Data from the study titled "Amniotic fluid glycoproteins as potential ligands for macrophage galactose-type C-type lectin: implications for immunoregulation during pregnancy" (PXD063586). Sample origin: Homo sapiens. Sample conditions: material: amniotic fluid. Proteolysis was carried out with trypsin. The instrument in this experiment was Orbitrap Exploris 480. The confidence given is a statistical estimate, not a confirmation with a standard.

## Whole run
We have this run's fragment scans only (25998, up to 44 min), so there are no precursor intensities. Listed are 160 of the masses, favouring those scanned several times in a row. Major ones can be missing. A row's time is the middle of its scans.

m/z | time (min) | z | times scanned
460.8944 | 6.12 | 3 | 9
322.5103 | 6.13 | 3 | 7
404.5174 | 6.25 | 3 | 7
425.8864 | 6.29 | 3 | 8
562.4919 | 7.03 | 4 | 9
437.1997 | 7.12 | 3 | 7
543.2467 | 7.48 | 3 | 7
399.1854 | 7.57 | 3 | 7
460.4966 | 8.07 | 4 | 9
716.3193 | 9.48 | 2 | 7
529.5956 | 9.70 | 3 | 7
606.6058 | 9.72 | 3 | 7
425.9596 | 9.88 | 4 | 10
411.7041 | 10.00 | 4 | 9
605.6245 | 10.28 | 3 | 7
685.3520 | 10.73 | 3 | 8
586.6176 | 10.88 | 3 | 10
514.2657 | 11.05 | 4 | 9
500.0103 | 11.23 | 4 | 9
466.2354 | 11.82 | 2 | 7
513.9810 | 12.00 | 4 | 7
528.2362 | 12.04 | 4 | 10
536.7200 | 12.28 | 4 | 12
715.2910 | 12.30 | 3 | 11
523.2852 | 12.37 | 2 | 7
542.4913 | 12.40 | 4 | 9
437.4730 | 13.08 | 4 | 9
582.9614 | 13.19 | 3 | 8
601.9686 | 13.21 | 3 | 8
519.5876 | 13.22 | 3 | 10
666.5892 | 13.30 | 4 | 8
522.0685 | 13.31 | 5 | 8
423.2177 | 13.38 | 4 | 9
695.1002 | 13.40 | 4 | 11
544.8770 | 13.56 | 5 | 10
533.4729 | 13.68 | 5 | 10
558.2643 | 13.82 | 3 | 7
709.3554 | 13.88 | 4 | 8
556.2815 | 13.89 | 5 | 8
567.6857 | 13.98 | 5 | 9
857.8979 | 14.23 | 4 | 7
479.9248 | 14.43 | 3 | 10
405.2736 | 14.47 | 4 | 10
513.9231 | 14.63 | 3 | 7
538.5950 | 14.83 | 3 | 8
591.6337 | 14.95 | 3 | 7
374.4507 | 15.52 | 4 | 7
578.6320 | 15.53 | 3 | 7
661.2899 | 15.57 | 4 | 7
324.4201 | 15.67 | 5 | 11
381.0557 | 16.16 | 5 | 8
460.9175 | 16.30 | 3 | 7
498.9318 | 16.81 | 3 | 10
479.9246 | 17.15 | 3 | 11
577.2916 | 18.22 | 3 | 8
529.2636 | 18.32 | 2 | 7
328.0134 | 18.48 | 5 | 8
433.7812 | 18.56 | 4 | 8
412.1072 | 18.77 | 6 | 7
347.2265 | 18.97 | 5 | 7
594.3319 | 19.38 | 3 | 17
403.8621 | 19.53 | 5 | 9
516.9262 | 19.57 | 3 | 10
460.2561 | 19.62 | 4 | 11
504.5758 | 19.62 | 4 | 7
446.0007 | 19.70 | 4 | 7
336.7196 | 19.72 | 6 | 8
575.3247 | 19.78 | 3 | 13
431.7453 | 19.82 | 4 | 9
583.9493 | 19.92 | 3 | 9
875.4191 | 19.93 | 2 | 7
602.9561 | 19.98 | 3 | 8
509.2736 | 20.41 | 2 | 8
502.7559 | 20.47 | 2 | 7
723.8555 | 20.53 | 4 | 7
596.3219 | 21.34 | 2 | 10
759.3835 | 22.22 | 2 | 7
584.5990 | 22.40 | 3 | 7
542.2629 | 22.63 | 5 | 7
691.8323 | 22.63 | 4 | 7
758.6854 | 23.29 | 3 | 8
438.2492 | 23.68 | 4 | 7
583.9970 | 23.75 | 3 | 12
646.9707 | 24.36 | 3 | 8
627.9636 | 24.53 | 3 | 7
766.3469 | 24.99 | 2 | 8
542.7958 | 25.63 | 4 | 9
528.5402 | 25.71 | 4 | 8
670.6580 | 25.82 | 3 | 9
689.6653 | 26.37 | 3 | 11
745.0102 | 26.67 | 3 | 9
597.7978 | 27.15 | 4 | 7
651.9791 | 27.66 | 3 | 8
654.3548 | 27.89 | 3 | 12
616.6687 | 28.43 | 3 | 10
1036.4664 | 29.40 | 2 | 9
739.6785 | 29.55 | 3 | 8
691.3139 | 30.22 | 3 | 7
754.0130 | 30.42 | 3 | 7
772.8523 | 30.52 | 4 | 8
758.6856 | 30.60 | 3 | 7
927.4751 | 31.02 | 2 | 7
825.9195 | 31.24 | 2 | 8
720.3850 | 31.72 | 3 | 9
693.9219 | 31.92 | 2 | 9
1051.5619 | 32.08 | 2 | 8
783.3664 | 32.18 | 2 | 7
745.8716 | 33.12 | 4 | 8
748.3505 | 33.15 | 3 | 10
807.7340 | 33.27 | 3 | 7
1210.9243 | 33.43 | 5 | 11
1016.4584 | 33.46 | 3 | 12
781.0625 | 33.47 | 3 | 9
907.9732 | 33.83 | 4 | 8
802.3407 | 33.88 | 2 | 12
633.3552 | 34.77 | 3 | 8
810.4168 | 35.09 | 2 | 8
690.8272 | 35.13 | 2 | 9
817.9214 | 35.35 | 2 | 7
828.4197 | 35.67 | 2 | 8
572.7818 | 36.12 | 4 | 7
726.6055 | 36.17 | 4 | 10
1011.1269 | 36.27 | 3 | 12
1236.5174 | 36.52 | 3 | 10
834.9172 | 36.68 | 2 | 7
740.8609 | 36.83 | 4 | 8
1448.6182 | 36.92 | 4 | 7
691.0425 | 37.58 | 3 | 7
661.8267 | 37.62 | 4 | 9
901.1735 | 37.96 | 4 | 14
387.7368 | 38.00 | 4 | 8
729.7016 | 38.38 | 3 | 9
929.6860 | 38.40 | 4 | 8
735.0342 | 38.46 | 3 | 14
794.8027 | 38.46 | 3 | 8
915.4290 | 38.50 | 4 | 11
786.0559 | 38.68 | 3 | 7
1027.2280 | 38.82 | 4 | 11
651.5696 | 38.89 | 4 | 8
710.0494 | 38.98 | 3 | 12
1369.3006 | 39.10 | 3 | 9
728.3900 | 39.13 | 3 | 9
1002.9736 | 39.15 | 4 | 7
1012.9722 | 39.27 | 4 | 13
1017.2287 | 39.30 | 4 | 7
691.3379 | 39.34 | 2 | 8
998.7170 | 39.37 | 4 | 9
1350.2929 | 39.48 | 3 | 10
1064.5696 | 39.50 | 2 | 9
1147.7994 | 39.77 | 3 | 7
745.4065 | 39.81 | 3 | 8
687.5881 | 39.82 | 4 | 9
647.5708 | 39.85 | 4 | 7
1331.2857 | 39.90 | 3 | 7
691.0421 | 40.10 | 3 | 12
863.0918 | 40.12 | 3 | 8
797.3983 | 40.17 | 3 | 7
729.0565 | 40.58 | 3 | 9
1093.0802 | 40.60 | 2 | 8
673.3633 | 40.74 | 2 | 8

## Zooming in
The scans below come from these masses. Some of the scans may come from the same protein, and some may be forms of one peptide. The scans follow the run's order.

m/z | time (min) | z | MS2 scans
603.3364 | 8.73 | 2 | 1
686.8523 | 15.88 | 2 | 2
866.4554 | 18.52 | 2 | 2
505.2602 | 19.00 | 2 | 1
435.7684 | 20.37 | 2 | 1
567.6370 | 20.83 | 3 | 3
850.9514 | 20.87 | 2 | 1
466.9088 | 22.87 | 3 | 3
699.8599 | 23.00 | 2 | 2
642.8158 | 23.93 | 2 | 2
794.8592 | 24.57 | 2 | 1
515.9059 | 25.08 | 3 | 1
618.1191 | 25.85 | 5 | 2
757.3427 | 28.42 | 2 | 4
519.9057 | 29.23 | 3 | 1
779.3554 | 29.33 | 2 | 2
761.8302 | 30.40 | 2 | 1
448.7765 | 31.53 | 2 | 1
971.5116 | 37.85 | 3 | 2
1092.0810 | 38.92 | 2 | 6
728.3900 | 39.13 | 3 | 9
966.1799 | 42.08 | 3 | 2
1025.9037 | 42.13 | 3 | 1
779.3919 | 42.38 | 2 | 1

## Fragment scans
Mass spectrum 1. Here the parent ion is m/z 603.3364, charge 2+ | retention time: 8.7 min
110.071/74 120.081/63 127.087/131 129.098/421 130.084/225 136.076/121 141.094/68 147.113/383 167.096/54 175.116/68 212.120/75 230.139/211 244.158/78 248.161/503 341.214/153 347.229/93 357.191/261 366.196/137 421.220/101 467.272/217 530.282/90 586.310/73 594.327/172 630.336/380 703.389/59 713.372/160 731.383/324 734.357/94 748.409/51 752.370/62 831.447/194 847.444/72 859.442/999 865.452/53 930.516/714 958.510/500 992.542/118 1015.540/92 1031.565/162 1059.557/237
Suggested sequence: [+57.0215]-RPGVYTQVTK (confidence 80%)
Protein: Factor VII-activating protease (HABP2, Q14520), if the peptide is right
What each peak is: b7 859.442; a8 930.516; y2 248.161; b8 958.510; y1 147.113; b5 630.336; b6 731.383; b6-H2O^2 357.191; b9 1059.557; y1-NH3 130.084; b4 467.272; a7 831.447; p-H2O^2 594.327; a9 1031.565; b6-H2O 713.372; b6^2 366.196; imm Y 136.076; y9 992.542; b7-H2O^2 421.220; y3 347.229; b9^2 530.282; a6 703.389

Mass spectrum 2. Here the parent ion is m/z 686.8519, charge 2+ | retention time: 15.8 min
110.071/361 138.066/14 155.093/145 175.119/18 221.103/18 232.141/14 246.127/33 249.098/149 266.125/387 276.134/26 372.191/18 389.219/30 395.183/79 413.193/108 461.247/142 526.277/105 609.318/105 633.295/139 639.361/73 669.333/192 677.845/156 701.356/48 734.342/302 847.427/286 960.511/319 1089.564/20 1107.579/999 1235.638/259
Suggested sequence: HQFLLTGDTQGR (confidence 99%)
Protein: Alpha-1B-glycoprotein (A1BG, P04217)
What each peak is: y10 1107.579; b2 266.125; imm H 110.071; y9 960.511; y7 734.342; y8 847.427; y11 1235.638; p-H2O^2 677.845; b2-NH3 249.098; y4 461.247; y6 633.295; b3 413.193; b4 526.277; y11-H2O^2 609.318; b3-H2O 395.183; b5 639.361; QFL internal 389.219; QF internal 276.134; y10-H2O 1089.564; y1 175.119; y2 232.141

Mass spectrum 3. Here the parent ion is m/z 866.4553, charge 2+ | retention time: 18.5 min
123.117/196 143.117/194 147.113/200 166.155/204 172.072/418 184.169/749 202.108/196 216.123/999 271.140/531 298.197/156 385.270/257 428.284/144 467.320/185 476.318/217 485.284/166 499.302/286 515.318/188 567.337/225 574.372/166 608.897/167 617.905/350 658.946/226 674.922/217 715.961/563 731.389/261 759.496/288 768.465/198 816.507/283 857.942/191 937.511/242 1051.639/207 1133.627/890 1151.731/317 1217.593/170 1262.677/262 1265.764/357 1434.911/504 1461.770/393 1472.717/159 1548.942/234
Suggested sequence: NGVAQEPVH[+57.0215]LDSPAIK (confidence 60%) / NGVAQEPVHLD[+57.0215]SPAIK (confidence 15%)
Protein: Alpha-1B-glycoprotein (A1BG, P04217), if the peptide is right
What each peak is (best match): y10 1133.627; b3 271.140; b2 172.072; y13 1461.770; y11 1262.677; y13^2 731.389; y8 937.511; y1 147.113; p-NH3^2 857.942; y5 515.318; b11 1217.593; b14 1472.717; y4 428.284

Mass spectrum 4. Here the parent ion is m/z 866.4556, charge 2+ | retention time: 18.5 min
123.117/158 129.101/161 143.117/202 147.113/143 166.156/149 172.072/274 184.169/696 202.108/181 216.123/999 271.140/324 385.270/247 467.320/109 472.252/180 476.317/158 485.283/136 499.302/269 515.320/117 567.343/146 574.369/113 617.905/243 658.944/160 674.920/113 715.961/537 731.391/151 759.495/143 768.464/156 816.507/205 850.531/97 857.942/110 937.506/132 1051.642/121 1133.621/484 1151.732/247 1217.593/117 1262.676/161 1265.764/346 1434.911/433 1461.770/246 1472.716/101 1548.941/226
Suggested sequence: NGVAQEPVH[+57.0215]LDSPAIK (confidence 60%) / NGVAQEPVHLD[+57.0215]SPAIK (confidence 15%)
Protein: Alpha-1B-glycoprotein (A1BG, P04217), if the peptide is right
What each peak is (best match): b3 271.140; b2 172.072; y13 1461.770; y11 1262.676; y13^2 731.391; y1 147.113; y8 937.506; b11 1217.593; y5 515.320; p-NH3^2 857.942; b14 1472.716

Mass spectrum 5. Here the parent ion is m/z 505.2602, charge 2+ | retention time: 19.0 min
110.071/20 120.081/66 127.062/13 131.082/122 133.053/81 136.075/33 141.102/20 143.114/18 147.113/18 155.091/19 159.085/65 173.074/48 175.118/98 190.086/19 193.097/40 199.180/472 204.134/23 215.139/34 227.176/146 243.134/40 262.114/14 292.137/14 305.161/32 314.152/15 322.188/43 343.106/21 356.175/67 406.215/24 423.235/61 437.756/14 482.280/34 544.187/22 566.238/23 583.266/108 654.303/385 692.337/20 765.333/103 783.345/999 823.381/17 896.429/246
Suggested sequence: LLEAC[+57.0215]TFR (confidence 99%)
Protein: Serotransferrin (TF, P02787)
What each peak is: y6 783.345; a2 199.180; y5 654.303; y7 896.429; b2 227.176; y4 583.266; y6-H2O 765.333; y1 175.118; imm F 120.081; y3 423.235; y2 322.188; LE internal 243.134; LE-CO internal 215.139; y2-NH3 305.161; y4-NH3 566.238; y4^2 292.137

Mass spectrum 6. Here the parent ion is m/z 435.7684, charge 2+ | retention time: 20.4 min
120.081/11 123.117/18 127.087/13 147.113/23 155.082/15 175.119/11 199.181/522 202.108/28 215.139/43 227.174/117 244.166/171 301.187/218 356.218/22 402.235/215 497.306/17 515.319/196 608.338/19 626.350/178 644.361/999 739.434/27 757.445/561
Suggested sequence: LLELTGPK (confidence 99%)
Protein: Alpha-1B-glycoprotein (A1BG, P04217)
What each peak is: y6 644.361; y7 757.445; a2 199.181; y3 301.187; y4 402.235; y5 515.319; y6-H2O 626.350; y2 244.166; b2 227.174; LT internal 215.139; y7-H2O 739.434; y1 147.113; b3 356.218; y5-H2O 497.306; GP internal 155.082; GP-CO internal 127.087

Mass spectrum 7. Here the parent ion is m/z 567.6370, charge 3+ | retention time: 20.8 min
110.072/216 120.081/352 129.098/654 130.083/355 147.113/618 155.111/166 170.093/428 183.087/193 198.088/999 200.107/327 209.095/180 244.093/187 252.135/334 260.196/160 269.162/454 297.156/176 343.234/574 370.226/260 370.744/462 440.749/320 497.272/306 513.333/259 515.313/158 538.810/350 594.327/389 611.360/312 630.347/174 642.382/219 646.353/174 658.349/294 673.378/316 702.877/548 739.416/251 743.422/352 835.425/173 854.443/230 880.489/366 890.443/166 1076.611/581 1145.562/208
Suggested sequence: [+26.0157]-NGVAQEPVHLDSPAIK (confidence 85%)
Protein: Alpha-1B-glycoprotein (A1BG, P04217)
What each peak is: b2 198.088; y1 147.113; y10 1076.611; y13^2 702.877; a3 269.162; a2 170.093; y11-H2O^2 594.327; y8 880.489; y10^2 538.810; y8^2 440.749; y12-H2O^2 658.349; imm H 110.072; b3 297.156; y6 630.347; y2 260.196

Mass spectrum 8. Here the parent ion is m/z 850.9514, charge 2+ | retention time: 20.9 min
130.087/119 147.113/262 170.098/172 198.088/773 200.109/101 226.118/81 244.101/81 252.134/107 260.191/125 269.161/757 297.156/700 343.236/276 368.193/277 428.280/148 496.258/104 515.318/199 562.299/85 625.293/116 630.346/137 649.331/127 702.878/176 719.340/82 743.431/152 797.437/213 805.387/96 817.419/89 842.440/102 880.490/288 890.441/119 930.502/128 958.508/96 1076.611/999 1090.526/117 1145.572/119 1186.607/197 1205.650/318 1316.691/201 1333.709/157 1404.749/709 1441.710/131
The same neutral mass as scan 7, at another charge and at about the same time. The peaks in common include scan 7's b2, b3, y1, y6, y8, y10 and y13^2.
Suggested sequence: [+26.0157]-NGVAQEPVHLDSPAIK (confidence 90%)
Protein: Alpha-1B-glycoprotein (A1BG, P04217)
What each peak is: y10 1076.611; b2 198.088; a3 269.161; y13 1404.749; b3 297.156; y11 1205.650; y8 880.490; b4 368.193; y1 147.113; y12-NH3 1316.691; y5 515.318; y13^2 702.878; y12 1333.709; y7 743.431; y6 630.346; b14 1441.710; PVHLDS internal 649.331; y1-NH3 130.087; b6 625.293; p-NH3^2 842.440; PVHLD internal 562.299

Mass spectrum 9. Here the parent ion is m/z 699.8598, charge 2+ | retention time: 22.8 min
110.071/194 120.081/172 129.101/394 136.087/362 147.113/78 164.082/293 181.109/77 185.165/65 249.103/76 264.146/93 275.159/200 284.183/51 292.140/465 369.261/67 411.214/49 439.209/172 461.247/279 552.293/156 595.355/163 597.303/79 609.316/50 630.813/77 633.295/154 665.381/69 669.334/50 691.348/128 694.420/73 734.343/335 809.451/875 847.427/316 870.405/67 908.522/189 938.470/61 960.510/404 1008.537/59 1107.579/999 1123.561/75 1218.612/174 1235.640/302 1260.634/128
Against scan 2, the neutral mass is about 26.02 Da heavier. Recurring here: scan 2's y4, y6, y7, y8, y9, y10 and y11. Moved by the same mass: that scan's b2 to 292.140, b3 to 439.209, b4 to 552.293, b5 to 665.381.
Suggested sequence: [+26.0157]-HQFLLTGDTQGR (confidence 85%)
Protein: Alpha-1B-glycoprotein (A1BG, P04217)
What each peak is: y10 1107.579; b2 292.140; y9 960.510; a1 136.087; y7 734.343; y8 847.427; y11 1235.640; b1 164.082; y4 461.247; imm H 110.071; y11-NH3 1218.612; b3 439.209; imm F 120.081; b4 552.293; y6 633.295; p-NH3^2 691.348; a2 264.146; b5 665.381; b8 938.470; y11-H2O^2 609.316; a3 411.214

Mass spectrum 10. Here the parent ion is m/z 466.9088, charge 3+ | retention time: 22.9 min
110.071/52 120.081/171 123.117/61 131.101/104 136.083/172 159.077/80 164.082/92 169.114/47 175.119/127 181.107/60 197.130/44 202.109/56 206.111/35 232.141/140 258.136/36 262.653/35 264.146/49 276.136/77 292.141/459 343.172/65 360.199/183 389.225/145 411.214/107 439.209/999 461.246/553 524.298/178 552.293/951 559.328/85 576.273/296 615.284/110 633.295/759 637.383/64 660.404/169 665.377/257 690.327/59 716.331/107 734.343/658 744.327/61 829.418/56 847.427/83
The same neutral mass as scan 9, in a different charge state and at about the same time. The peaks in common include scan 9's b2, b3, b4, b5, y4, y6, y7 and y8.
Suggested sequence: [+26.0157]-HQFLLTGDTQGR (confidence 90%)
Protein: Alpha-1B-glycoprotein (A1BG, P04217)
What each peak is: b3 439.209; b4 552.293; y6 633.295; y7 734.343; y4 461.246; b2 292.141; y5 576.273; b5 665.377; y3 360.199; a4 524.298; imm F 120.081; y2 232.141; y1 175.119; y6-H2O 615.284; a3 411.214; y7-H2O 716.331; b1 164.082; y8 847.427; TG internal 159.077; QF internal 276.136; y3-NH3 343.172; a5 637.383; y8-H2O 829.418; imm H 110.071; a2 264.146

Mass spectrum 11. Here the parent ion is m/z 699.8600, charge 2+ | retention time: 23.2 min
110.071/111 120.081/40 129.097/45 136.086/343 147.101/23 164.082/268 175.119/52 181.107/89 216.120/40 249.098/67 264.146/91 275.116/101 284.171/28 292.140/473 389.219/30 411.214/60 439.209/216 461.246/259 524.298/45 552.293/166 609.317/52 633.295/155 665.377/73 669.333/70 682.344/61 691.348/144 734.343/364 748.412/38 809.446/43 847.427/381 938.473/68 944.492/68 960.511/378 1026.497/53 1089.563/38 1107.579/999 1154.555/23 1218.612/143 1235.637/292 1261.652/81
Same precursor as scan 9 and at about the same time. Shared peaks include that scan's b8, y4, y6, y7, y8, y9, y10 and y11.
Suggested sequence: [+26.0157]-HQFLLTGDTQGR (confidence 85%)
Protein: Alpha-1B-glycoprotein (A1BG, P04217)
What each peak is: y10 1107.579; b2 292.140; y8 847.427; y9 960.511; y7 734.343; a1 136.086; y11 1235.637; b1 164.082; y4 461.246; b3 439.209; b4 552.293; y6 633.295; p-NH3^2 691.348; y11-NH3 1218.612; imm H 110.071; b2-NH3 275.116; a2 264.146; b5 665.377; b8 938.473; a3 411.214; y11-H2O^2 609.317; y1 175.119; a4 524.298; imm F 120.081; y10-H2O 1089.563; b6-H2O 748.412; QFL internal 389.219

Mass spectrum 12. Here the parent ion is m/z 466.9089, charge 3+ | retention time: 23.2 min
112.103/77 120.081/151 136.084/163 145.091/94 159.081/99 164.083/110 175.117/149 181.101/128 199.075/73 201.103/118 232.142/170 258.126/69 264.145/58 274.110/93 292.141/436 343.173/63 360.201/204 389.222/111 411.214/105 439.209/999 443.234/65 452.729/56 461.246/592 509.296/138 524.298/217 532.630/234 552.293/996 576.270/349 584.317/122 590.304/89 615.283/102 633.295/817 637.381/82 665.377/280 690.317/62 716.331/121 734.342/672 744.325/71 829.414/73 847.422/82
The same neutral mass as scan 9, in a different charge state and at about the same time. The peaks in common include that scan's b2, b3, b4, b5, y4, y6, y7 and y8.
Suggested sequence: [+26.0157]-HQFLLTGDTQGR (confidence 90%)
Protein: Alpha-1B-glycoprotein (A1BG, P04217)
What each peak is: b3 439.209; b4 552.293; y6 633.295; y7 734.342; y4 461.246; b2 292.141; y5 576.270; b5 665.377; a4 524.298; y3 360.201; y2 232.142; imm F 120.081; y1 175.117; y7-H2O 716.331; b1 164.083; a3 411.214; y6-H2O 615.283; y8 847.422; a5 637.381; y8-H2O 829.414; y4-H2O 443.234; y3-NH3 343.173; a2 264.145

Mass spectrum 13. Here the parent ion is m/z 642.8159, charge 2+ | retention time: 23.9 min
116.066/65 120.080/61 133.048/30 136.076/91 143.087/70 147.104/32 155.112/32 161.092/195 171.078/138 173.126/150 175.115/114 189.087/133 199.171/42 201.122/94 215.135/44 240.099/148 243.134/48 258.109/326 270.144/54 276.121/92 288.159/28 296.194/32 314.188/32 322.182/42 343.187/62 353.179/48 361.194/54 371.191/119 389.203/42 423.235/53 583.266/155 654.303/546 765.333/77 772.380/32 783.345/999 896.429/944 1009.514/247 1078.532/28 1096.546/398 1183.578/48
Relative to scan 5, the neutral mass is about 275.11 Da heavier. Recurring here: that scan's y3, y4, y5, y6 and y7.
Suggested sequence: TSSLLEAC[+57.0215]TFR (confidence 99%)
Protein: Serotransferrin (TF, P02787)
What each peak is: y6 783.345; y7 896.429; y5 654.303; y9 1096.546; b3-H2O 258.109; y8 1009.514; a2 161.092; y4 583.266; b2-H2O 171.078; b2 189.087; b4-H2O 371.191; SL internal 201.122; b3 276.121; y6-H2O 765.333; imm F 120.080; y3 423.235; LE internal 243.134; y10 1183.578; b4 389.203; y9-H2O 1078.532

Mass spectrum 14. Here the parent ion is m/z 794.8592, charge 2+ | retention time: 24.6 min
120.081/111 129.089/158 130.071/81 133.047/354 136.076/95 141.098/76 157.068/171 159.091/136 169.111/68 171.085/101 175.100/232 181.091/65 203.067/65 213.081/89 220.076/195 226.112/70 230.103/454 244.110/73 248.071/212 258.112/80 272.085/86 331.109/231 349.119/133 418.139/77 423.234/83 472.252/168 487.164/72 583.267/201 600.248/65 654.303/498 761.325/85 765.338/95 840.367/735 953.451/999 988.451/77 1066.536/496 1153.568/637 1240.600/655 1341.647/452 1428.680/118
Against scan 13, the neutral mass is about 304.09 Da heavier. Shared peaks include scan 13's y3, y4 and y5.
Suggested sequence: C[+57.0215]STSSLLE[+57.0215]AC[+57.0215]TFR (confidence 90%)
Protein: Serotransferrin (TF, P02787)
What each peak is: y7 953.451; y6 840.367; y10 1240.600; y9 1153.568; y5 654.303; y8 1066.536; y11 1341.647; b3-H2O 331.109; b2 248.071; y4 583.267; a2 220.076; b3 349.119; y12 1428.680; imm F 120.081; y3 423.234; b4-H2O 418.139

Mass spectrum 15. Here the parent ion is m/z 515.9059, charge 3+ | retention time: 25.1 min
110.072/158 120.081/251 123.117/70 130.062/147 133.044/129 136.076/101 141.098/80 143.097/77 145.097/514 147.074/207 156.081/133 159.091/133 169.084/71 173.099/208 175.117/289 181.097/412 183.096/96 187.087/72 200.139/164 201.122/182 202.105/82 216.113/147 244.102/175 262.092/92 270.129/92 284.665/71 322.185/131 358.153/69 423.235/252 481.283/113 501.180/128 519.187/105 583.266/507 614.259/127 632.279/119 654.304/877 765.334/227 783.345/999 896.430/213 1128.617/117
Relative to scan 14, the neutral mass is about 43.01 Da lighter. Shared peaks include that scan's y3, y4 and y5.
Suggested sequence: C[+71.0371]STSSLLEAC[+57.0215]TFR (confidence 70%)
Protein: Serotransferrin (TF, P02787), if the peptide is right
What each peak is: y6 783.345; y5 654.304; y4 583.266; y1 175.117; y3 423.235; imm F 120.081; y6-H2O 765.334; y7 896.430; SL internal 201.122; y2 322.185; imm C(cam) 133.044; b5-H2O 519.187

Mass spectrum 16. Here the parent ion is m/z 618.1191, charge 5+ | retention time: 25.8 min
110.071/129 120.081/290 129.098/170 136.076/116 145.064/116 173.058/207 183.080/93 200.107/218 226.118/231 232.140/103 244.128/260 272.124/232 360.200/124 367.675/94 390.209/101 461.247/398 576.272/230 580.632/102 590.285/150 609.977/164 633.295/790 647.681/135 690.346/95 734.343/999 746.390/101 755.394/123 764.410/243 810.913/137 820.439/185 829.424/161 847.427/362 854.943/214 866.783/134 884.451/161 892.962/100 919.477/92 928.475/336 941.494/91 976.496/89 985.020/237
Suggested sequence: NGVAQEPVHLDSPAIK[+58.0055]HQFLLTGDTQGR (confidence 30%)
Protein: Alpha-1B-glycoprotein (A1BG, P04217), if the peptide is right
What each peak is: y7 734.343; y6 633.295; y4 461.247; y8 847.427; imm F 120.081; y5 576.272; y8-H2O 829.424; imm H 110.071; y3 360.200; y2 232.140; y7^2 367.675

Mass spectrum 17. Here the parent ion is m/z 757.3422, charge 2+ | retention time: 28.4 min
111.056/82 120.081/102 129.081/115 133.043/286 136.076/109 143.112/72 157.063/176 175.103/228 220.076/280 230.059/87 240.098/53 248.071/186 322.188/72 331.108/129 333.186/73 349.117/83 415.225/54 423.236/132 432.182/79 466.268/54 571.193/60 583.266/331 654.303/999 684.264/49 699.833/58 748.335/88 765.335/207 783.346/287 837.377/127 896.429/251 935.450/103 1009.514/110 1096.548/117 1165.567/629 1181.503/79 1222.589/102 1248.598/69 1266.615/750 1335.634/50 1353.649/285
Against scan 14, this peptide measures about 75.03 Da lighter. The peaks in common include scan 14's b2, b3, y3, y4 and y5. Shifted by that mass: scan 14's y10 to 1165.567, y11 to 1266.615, y12 to 1353.649.
Suggested sequence: C[+57.0215]STS[-18.0106]SLLEAC[+57.0215]TFR (confidence 85%)
Protein: Serotransferrin (TF, P02787)
What each peak is: y5 654.303; y11 1266.615; y10 1165.567; y4 583.266; y6 783.346; a1 133.043; y12 1353.649; a2 220.076; y7 896.429; y6-H2O 765.335; b2 248.071; S[-18.0106]S internal 157.063; y3 423.236; b3-H2O 331.108; y9 1096.548; y8 1009.514; imm F 120.081; p-H2O^2 748.335; b2-H2O 230.059; b3 349.117; y2 322.188; y11-H2O 1248.598; y12-H2O 1335.634

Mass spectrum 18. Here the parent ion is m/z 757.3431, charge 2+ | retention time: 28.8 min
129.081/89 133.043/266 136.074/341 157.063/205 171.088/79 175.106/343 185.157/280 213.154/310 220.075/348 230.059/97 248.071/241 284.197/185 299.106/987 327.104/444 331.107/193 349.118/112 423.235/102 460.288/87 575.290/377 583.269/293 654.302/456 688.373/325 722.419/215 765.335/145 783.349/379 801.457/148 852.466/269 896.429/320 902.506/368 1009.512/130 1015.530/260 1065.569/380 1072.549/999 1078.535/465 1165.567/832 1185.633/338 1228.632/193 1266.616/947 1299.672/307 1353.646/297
The same precursor as scan 17 and at about the same time. A modification may sit on another residue here, which would move the fragments between the two sites. The peaks in common include scan 17's y4, y5, y6, y7, y8, y10, y11 and y12.
Suggested sequence: C[+57.0215]STSS[-18.0106]LLEAC[+57.0215]TFR (confidence 90%)
Protein: Serotransferrin (TF, P02787)
What each peak is: y11 1266.616; y10 1165.567; y9 1078.535; y5 654.302; y6 783.349; a2 220.075; y7 896.429; y12 1353.646; y4 583.269; a1 133.043; b2 248.071; SS[-18.0106] internal 157.063; b3-H2O 331.107; y6-H2O 765.335; y8 1009.512; b3 349.118; y3 423.235; b2-H2O 230.059

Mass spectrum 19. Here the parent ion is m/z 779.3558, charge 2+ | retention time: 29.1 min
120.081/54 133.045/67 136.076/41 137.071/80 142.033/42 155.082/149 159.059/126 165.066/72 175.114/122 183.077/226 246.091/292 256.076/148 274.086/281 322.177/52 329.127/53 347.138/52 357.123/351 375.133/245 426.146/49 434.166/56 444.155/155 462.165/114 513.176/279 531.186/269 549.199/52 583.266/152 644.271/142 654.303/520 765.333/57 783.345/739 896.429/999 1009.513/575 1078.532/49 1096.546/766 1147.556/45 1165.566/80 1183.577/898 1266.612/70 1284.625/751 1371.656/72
Against scan 18, the neutral mass is about 44.03 Da heavier. Recurring here: scan 18's y4, y5, y6, y7 and y8.
Suggested sequence: [+26.0157]-C[+57.0215]STSSLLEAC[+57.0215]TFR (confidence 90%)
Protein: Serotransferrin (TF, P02787)
What each peak is: y7 896.429; y10 1183.577; y9 1096.546; y11 1284.625; y6 783.345; y8 1009.513; y5 654.303; b3-H2O 357.123; a2 246.091; b2 274.086; b5-H2O 531.186; b3 375.133; b4-H2O 444.155; y4 583.266; b2-H2O 256.076; b6-H2O 644.271; a1 159.059; b4 462.165; y10-H2O 1165.566; y12 1371.656; y11-H2O 1266.612; y6-H2O 765.333; imm F 120.081; a3 347.138; b5 549.199; y9-H2O 1078.532

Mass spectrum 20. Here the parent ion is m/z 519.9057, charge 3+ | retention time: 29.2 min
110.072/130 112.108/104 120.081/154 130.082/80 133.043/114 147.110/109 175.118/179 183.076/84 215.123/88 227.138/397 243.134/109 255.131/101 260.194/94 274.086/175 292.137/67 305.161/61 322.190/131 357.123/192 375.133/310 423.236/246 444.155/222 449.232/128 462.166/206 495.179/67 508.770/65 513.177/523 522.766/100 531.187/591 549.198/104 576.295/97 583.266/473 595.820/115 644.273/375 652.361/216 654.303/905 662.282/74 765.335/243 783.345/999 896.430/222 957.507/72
Same neutral mass as scan 19, at another charge and at about the same time. Shared peaks include scan 19's b2, b3, b4, b5, y4, y5, y6 and y7.
Suggested sequence: [+26.0157]-C[+57.0215]STSSLLEAC[+57.0215]TFR (confidence 90%)
Protein: Serotransferrin (TF, P02787)
What each peak is: y6 783.345; y5 654.303; b5-H2O 531.187; y4 583.266; b6-H2O 644.273; b3 375.133; y3 423.236; y6-H2O 765.335; y7 896.430; b4-H2O 444.155; b4 462.166; b3-H2O 357.123; y1 175.118; b2 274.086; imm F 120.081; y2 322.190; imm C(cam) 133.043; LE internal 243.134; b5 549.198; b6 662.282; y4^2 292.137; y2-NH3 305.161

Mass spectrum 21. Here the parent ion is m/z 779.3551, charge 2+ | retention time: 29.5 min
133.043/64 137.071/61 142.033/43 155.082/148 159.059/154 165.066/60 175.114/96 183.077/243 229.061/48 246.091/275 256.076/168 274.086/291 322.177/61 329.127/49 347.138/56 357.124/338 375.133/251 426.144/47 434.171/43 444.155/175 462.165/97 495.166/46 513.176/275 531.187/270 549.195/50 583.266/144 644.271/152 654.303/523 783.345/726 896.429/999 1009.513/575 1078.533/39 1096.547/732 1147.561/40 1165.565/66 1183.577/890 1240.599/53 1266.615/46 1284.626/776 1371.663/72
The same neutral mass as scan 20, at another charge and at about the same time. Recurring here: that scan's b2, b3, b4, b5, y4, y5, y6 and y7.
Suggested sequence: [+26.0157]-C[+57.0215]STSSLLEAC[+57.0215]TFR (confidence 90%)
Protein: Serotransferrin (TF, P02787)
What each peak is: y7 896.429; y10 1183.577; y11 1284.626; y9 1096.547; y6 783.345; y8 1009.513; y5 654.303; b3-H2O 357.124; b2 274.086; a2 246.091; b5-H2O 531.187; b3 375.133; b4-H2O 444.155; b2-H2O 256.076; a1 159.059; b6-H2O 644.271; y4 583.266; b4 462.165; y12 1371.663; y10-H2O 1165.565; imm C(cam) 133.043; a3 347.138; b5 549.195; y11-H2O 1266.615; a4 434.171; y9-H2O 1078.533

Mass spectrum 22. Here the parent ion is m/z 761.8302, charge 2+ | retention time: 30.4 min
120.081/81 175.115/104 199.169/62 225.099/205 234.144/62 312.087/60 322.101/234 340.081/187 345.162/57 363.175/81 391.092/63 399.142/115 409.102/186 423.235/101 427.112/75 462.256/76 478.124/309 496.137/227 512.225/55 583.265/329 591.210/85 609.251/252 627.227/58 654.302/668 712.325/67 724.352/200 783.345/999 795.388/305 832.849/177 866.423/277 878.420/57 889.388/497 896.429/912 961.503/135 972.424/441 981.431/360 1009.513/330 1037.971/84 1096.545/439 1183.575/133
Relative to scan 14, the neutral mass is about 66.06 Da lighter. Shared peaks include that scan's y3, y4 and y5.
Suggested sequence: C[+47.9847]STSSLLEAC[+57.0215]TFR (confidence 85%)
Protein: Serotransferrin (TF, P02787)
What each peak is: y6 783.345; y7 896.429; y5 654.302; y9 1096.545; y8 1009.513; y4 583.265; b5-H2O 496.137; b3 340.081; b4-H2O 409.102; y10 1183.575; y3 423.235; imm F 120.081; b4 427.112; a3 312.087; b6 627.227; y7-H2O 878.420

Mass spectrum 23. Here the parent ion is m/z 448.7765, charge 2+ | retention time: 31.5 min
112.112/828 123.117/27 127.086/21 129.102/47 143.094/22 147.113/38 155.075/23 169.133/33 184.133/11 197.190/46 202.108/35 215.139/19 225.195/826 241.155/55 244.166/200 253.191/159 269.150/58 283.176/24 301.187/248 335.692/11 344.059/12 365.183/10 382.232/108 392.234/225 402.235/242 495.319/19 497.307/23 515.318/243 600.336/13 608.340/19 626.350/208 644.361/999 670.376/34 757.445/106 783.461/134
Against scan 6, this peptide measures about 26.02 Da heavier. Shared peaks include scan 6's y1, y2, y3, y4, y5, y6 and y7. Moved by the same mass: scan 6's b2 to 253.191, b3 to 382.232.
Suggested sequence: [+26.0157]-LLELTGPK (confidence 75%)
Protein: Alpha-1B-glycoprotein (A1BG, P04217), if the peptide is right
What each peak is: y6 644.361; a1 112.112; a2 225.195; y3 301.187; y5 515.318; y4 402.235; y6-H2O 626.350; y2 244.166; b2 253.191; b3 382.232; y7 757.445; y1-H2O 129.102; y1 147.113; y3-H2O 283.176; y5-H2O 497.307; b4 495.319; LT internal 215.139

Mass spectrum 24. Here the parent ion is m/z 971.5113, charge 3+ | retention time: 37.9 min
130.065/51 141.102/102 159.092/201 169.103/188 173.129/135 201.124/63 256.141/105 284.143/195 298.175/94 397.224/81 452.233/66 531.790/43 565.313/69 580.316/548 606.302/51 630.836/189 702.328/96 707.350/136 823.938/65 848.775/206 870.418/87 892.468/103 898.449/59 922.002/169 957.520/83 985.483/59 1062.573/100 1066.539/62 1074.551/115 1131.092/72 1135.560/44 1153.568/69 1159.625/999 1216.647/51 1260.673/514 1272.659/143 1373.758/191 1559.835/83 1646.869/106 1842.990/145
Suggested sequence: SLPAPWLSM[+15.9949]APVSWITPGLK[+57.0215]TTAVC[+57.0215]R (confidence 90%)
Protein: Alpha-1B-glycoprotein (A1BG, P04217)
What each peak is: y10 1159.625; y10^2 580.316; y11 1260.673; imm W 159.092; y12 1373.758; y11^2 630.836; y16^2 922.002; y16 1842.990; y22^2 1272.659; y6 707.350; a2 173.129; y19^2 1074.551; y14 1646.869; y7 892.468; y9 1062.573; PWLSM[+15.9949]A internal 702.328; b3 298.175; y17^2 957.520; y13 1559.835; PWL internal 397.224; y20^2 1131.092; PAPWL internal 565.313; y14^2 823.938; b2 201.124; y5 606.302; y9^2 531.790

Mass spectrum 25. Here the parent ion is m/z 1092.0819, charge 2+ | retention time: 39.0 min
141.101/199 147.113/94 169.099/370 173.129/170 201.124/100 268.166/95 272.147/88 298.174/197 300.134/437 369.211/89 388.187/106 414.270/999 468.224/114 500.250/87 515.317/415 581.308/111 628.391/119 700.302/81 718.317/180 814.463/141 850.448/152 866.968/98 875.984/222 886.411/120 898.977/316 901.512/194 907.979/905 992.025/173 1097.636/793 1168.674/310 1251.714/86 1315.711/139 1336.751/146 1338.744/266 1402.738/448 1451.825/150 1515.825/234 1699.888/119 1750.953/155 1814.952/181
Compared with scan 24, this peptide measures about 729.36 Da lighter. Shared peaks include scan 24's b2 and b3. Moved by the same mass, divided by the ion's charge: scan 24's y22^2 to 907.979 (y16^2 here).
Suggested sequence: SLPAPW[+15.9949]LSM[+15.9949]APVSWITPGLK (confidence 70%)
Protein: Alpha-1B-glycoprotein (A1BG, P04217), if the peptide is right
What each peak is: y4 414.270; y16^2 907.979; y10 1097.636; y13 1402.738; PW[+15.9949] internal 300.134; y5 515.317; PA internal 169.099; y16-H2O^2 898.977; y11 1168.674; y13-CH4SO 1338.744; y14 1515.825; y16-CH4SO^2 875.984; PA-CO internal 141.101; b3 298.174; y8 901.512; y16 1814.952; y18^2 992.025; a2 173.129; y16-CH4SO 1750.953; b8-H2O 850.448; y14-CH4SO 1451.825; y12 1315.711; y15-H2O 1699.888; PAPW[+15.9949] internal 468.224; PAPW[+15.9949]L internal 581.308; b2 201.124; APV internal 268.166; y1 147.113; b4 369.211; PW[+15.9949]LS internal 500.250; y12-CH4SO 1251.714

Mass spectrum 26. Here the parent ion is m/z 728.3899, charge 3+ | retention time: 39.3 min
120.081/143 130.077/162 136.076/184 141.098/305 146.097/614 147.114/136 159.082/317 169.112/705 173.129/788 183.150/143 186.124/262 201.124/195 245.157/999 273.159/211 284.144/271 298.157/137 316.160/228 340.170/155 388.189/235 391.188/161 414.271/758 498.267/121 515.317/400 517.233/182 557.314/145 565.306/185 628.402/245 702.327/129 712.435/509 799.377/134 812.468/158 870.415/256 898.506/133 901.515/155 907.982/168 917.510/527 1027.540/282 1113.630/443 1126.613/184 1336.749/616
Suggested sequence: SLPAPWLSM[+15.9949]APVSW[+15.9949]ITPGLK (confidence 30%) / SLPAPW[+15.9949]LSMAPVSW[+15.9949]ITPGLK (confidence 5%)
Protein: Alpha-1B-glycoprotein (A1BG, P04217), if the peptide is right
What each peak is (best match): a2 173.129; y4 414.271; y8 917.510; y10 1113.630; y5 515.317; y6 628.402; b2 201.124; y16^2 907.982; y7-H2O 812.468; y10^2 557.314; y1 147.114; PWLSM[+15.9949]A internal 702.327

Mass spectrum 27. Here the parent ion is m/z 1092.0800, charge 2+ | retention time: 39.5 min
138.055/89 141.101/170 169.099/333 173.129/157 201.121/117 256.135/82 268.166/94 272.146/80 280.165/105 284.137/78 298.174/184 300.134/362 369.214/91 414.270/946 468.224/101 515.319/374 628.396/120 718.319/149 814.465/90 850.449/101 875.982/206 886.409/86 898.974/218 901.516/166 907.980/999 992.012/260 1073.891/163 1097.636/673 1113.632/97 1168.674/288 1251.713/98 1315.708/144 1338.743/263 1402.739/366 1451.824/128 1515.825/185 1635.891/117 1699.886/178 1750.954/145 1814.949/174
Compared with scan 24, this peptide measures about 729.37 Da lighter. The peaks in common include scan 24's b2 and b3. Shifted by that mass, divided by the ion's charge: that scan's y22^2 to 907.980 (y16^2 here).
Suggested sequence: SLPAPW[+15.9949]LSM[+15.9949]APVSWITPGLK (confidence 70%)
Protein: Alpha-1B-glycoprotein (A1BG, P04217), if the peptide is right
What each peak is: y16^2 907.980; y4 414.270; y10 1097.636; y5 515.319; y13 1402.739; PW[+15.9949] internal 300.134; PA internal 169.099; y11 1168.674; y13-CH4SO 1338.743; y16-H2O^2 898.974; y16-CH4SO^2 875.982; y14 1515.825; b3 298.174; y15-H2O 1699.886; y16 1814.949; PA-CO internal 141.101; y8 901.516; a2 173.129; PW[+15.9949]LSM[+15.9949]A internal 718.319; y16-CH4SO 1750.954; y12 1315.708; y14-CH4SO 1451.824; b2 201.121; b3-H2O 280.165; b8-H2O 850.449; PAPW[+15.9949] internal 468.224; y12-CH4SO 1251.713; APV internal 268.166; b4 369.214

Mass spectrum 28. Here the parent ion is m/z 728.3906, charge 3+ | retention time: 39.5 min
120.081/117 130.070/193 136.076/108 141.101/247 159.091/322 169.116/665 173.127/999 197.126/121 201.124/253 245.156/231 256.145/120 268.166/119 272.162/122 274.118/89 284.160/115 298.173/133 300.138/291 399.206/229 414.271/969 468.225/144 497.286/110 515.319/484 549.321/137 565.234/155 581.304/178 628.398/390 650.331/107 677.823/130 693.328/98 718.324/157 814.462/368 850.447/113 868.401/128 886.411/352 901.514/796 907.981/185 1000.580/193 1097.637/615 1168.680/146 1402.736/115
Compared with scan 24, the neutral mass is about 729.36 Da lighter. Recurring here: scan 24's b2 and b3. Moved by the same mass, divided by the ion's charge: scan 24's y22^2 to 907.981 (y16^2 here).
Suggested sequence: SLPAPW[+15.9949]LSM[+15.9949]APVSWITPGLK (confidence 70%)
Protein: Alpha-1B-glycoprotein (A1BG, P04217), if the peptide is right
What each peak is: a2 173.127; y4 414.271; y8 901.514; y10 1097.637; y5 515.319; y6 628.398; imm W 159.091; b2 201.124; y9 1000.580; y16^2 907.981; PAPW[+15.9949]L internal 581.304; PW[+15.9949]LSM[+15.9949]A internal 718.324; y11 1168.680; PAPW[+15.9949] internal 468.225; y10^2 549.321; b3 298.173; APV internal 268.166; PVS internal 284.160; y13 1402.736; b8-H2O 850.447; b6-H2O 650.331; SW internal 274.118

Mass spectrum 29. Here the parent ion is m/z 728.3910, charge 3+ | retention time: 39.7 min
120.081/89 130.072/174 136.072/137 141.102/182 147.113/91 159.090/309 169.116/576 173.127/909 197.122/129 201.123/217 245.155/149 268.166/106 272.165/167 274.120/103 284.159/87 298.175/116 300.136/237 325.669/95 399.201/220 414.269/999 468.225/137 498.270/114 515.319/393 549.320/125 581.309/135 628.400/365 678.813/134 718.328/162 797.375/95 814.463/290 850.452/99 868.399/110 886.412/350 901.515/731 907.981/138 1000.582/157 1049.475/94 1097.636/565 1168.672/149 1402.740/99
Relative to scan 24, the neutral mass is about 729.36 Da lighter. Recurring here: scan 24's b2 and b3. Moved by the same mass, divided by the ion's charge: scan 24's y22^2 to 907.981 (y16^2 here).
Suggested sequence: SLPAPW[+15.9949]LSM[+15.9949]APVSWITPGLK (confidence 70%)
Protein: Alpha-1B-glycoprotein (A1BG, P04217), if the peptide is right
What each peak is: y4 414.269; a2 173.127; y8 901.515; y10 1097.636; y5 515.319; y6 628.400; imm W 159.090; PW[+15.9949] internal 300.136; b2 201.123; PW[+15.9949]LSM[+15.9949]A internal 718.328; y9 1000.582; y11 1168.672; y16^2 907.981; PAPW[+15.9949] internal 468.225; PAPW[+15.9949]L internal 581.309; y10^2 549.320; b3 298.175; WITP internal 498.270; APV internal 268.166; SW internal 274.120; b8-H2O 850.452; y13 1402.740; y1 147.113; PVS internal 284.159

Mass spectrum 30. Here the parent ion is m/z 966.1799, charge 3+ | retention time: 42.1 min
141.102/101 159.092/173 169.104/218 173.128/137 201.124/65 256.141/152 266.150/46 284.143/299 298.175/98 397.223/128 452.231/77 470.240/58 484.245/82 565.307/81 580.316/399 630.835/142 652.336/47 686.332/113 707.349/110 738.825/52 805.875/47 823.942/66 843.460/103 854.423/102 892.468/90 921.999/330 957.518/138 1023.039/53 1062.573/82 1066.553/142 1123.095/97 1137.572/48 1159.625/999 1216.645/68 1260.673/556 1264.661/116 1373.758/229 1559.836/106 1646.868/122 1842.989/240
Relative to scan 24, this peptide measures about 15.99 Da lighter. Shared peaks include that scan's y11^2, y12, y13, y14, y14^2, y16, y16^2 and y17^2. Shifted by that mass, divided by the ion's charge: scan 24's y19^2 to 1066.553, y20^2 to 1123.095, y22^2 to 1264.661.
Suggested sequence: SLPAPWLSMAPVSWITPGLK[+57.0215]TTAVC[+57.0215]R (confidence 90%)
Protein: Alpha-1B-glycoprotein (A1BG, P04217)
What each peak is: y10 1159.625; y11 1260.673; y10^2 580.316; y16^2 921.999; y16 1842.989; y12 1373.758; imm W 159.092; y19^2 1066.553; y11^2 630.835; y17^2 957.518; a2 173.128; PWL internal 397.223; y14 1646.868; y22^2 1264.661; PWLSMA internal 686.332; y6 707.349; y13 1559.836; b3 298.175; y20^2 1123.095; y7 892.468; y9 1062.573; PAPW internal 452.231; y14^2 823.942; b2 201.124; PVSW internal 470.240; y18^2 1023.039; PAP internal 266.150

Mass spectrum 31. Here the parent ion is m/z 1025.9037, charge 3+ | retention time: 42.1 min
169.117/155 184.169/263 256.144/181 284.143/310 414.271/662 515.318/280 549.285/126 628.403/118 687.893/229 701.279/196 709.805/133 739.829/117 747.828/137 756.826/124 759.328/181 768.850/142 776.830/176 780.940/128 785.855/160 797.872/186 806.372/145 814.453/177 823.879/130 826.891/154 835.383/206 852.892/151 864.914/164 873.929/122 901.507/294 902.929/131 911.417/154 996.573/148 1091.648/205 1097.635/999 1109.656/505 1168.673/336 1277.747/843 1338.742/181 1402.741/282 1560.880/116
Suggested sequence: LLELTGPK[+57.0215]SLPAPWLSM[+15.9949]APVSWITPGLK (confidence 25%) / [+57.0215]-LLELTGPKSLPAPWLSM[+15.9949]APVSWITPGLK (confidence 5%) / LLE[+57.0215]LTGPKSLPAPWLSM[+15.9949]APVSWITPGLK (confidence 5%)
Protein: Alpha-1B-glycoprotein (A1BG, P04217), if the peptide is right
What each peak is (best match): y10 1097.635; b12 1277.747; y4 414.271; b10 1109.656; y11 1168.673; y8 901.507; y13 1402.741; y5 515.318; b10-H2O 1091.648; y13-CH4SO 1338.742; b9 996.573; b14^2 780.940; y6 628.403; b14 1560.880

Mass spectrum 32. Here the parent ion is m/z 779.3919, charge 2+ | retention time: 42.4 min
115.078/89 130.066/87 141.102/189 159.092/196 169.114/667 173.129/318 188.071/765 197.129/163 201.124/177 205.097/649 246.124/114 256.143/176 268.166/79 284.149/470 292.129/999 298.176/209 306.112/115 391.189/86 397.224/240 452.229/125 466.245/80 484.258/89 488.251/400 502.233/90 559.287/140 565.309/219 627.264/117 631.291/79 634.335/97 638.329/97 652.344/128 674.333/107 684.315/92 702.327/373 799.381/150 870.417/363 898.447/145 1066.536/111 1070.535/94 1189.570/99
Compared with scan 24, this peptide measures about 1354.74 Da lighter. The peaks in common include that scan's b2 and b3. Shifted by that mass: that scan's y13 to 205.097 (y1 here), y14 to 292.129 (y2 here), y16 to 488.251 (y4 here).
Suggested sequence: SLPAPWLSM[+15.9949]APVSW (confidence 99%)
Protein: Alpha-1B-glycoprotein (A1BG, P04217)
What each peak is: y2 292.129; y1 205.097; y4 488.251; PWLSM[+15.9949]A internal 702.327; a2 173.129; PWL internal 397.224; PAPWL internal 565.309; b3 298.176; imm W 159.092; b2 201.124; y5 559.287; b6 652.344; PAPW internal 452.229; SM[+15.9949]A internal 306.112; y10 1189.570; b6-H2O 634.335; b10 1070.535; PWLS internal 484.258; APV internal 268.166; PWLSM[+15.9949] internal 631.291

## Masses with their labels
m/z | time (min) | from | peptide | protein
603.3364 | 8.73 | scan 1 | [+57.0215]-RPGVYTQVTK (uncertain) | HABP2, if the peptide is right
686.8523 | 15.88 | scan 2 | HQFLLTGDTQGR | A1BG
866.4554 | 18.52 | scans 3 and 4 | NGVAQEPVH[+57.0215]LDSPAIK (uncertain) | A1BG, if the peptide is right
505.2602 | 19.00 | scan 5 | LLEAC[+57.0215]TFR | TF
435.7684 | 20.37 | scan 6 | LLELTGPK | A1BG
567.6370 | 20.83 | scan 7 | [+26.0157]-NGVAQEPVHLDSPAIK | A1BG
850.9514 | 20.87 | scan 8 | [+26.0157]-NGVAQEPVHLDSPAIK | A1BG
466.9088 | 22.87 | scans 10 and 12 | [+26.0157]-HQFLLTGDTQGR | A1BG
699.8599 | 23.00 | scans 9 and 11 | [+26.0157]-HQFLLTGDTQGR | A1BG
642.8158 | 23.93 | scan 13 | TSSLLEAC[+57.0215]TFR | TF
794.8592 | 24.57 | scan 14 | C[+57.0215]STSSLLE[+57.0215]AC[+57.0215]TFR | TF
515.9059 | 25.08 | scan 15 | C[+71.0371]STSSLLEAC[+57.0215]TFR (uncertain) | TF, if the peptide is right
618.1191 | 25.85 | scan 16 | NGVAQEPVHLDSPAIK[+58.0055]HQFLLTGDTQGR (only a guess) | A1BG, if the peptide is right
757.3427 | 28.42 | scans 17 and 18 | C[+57.0215]STSS[-18.0106]LLEAC[+57.0215]TFR | TF
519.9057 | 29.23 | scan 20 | [+26.0157]-C[+57.0215]STSSLLEAC[+57.0215]TFR | TF
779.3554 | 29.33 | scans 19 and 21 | [+26.0157]-C[+57.0215]STSSLLEAC[+57.0215]TFR | TF
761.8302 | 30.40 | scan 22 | C[+47.9847]STSSLLEAC[+57.0215]TFR | TF
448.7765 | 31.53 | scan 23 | [+26.0157]-LLELTGPK (uncertain) | A1BG, if the peptide is right
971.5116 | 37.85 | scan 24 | SLPAPWLSM[+15.9949]APVSWITPGLK[+57.0215]TTAVC[+57.0215]R | A1BG
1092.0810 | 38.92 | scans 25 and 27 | SLPAPW[+15.9949]LSM[+15.9949]APVSWITPGLK (uncertain) | A1BG, if the peptide is right
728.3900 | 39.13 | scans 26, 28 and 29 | SLPAPW[+15.9949]LSM[+15.9949]APVSWITPGLK (uncertain) | A1BG, if the peptide is right
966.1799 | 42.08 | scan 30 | SLPAPWLSMAPVSWITPGLK[+57.0215]TTAVC[+57.0215]R | A1BG
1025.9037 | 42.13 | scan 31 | LLELTGPK[+57.0215]SLPAPWLSM[+15.9949]APVSWITPGLK (only a guess) | A1BG, if the peptide is right
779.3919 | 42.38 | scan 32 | SLPAPWLSM[+15.9949]APVSW | A1BG

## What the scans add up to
- Scans 2, 6, 7, 8, 9, 10, 11, 12, 24, 30 and 32: 5 peptides of Alpha-1B-glycoprotein (A1BG, P04217). These scans cover residues 63-90 and 107-140 of its 495 residues. Scans 3, 4, 16, 23, 25, 26, 27, 28, 29 and 31 may belong here too.
- Scans 5, 13, 14, 17, 18, 19, 20, 21 and 22: 3 peptides of Serotransferrin (TF, P02787). These scans cover residues 684-696 of its 698 residues. Scan 15 may belong here too.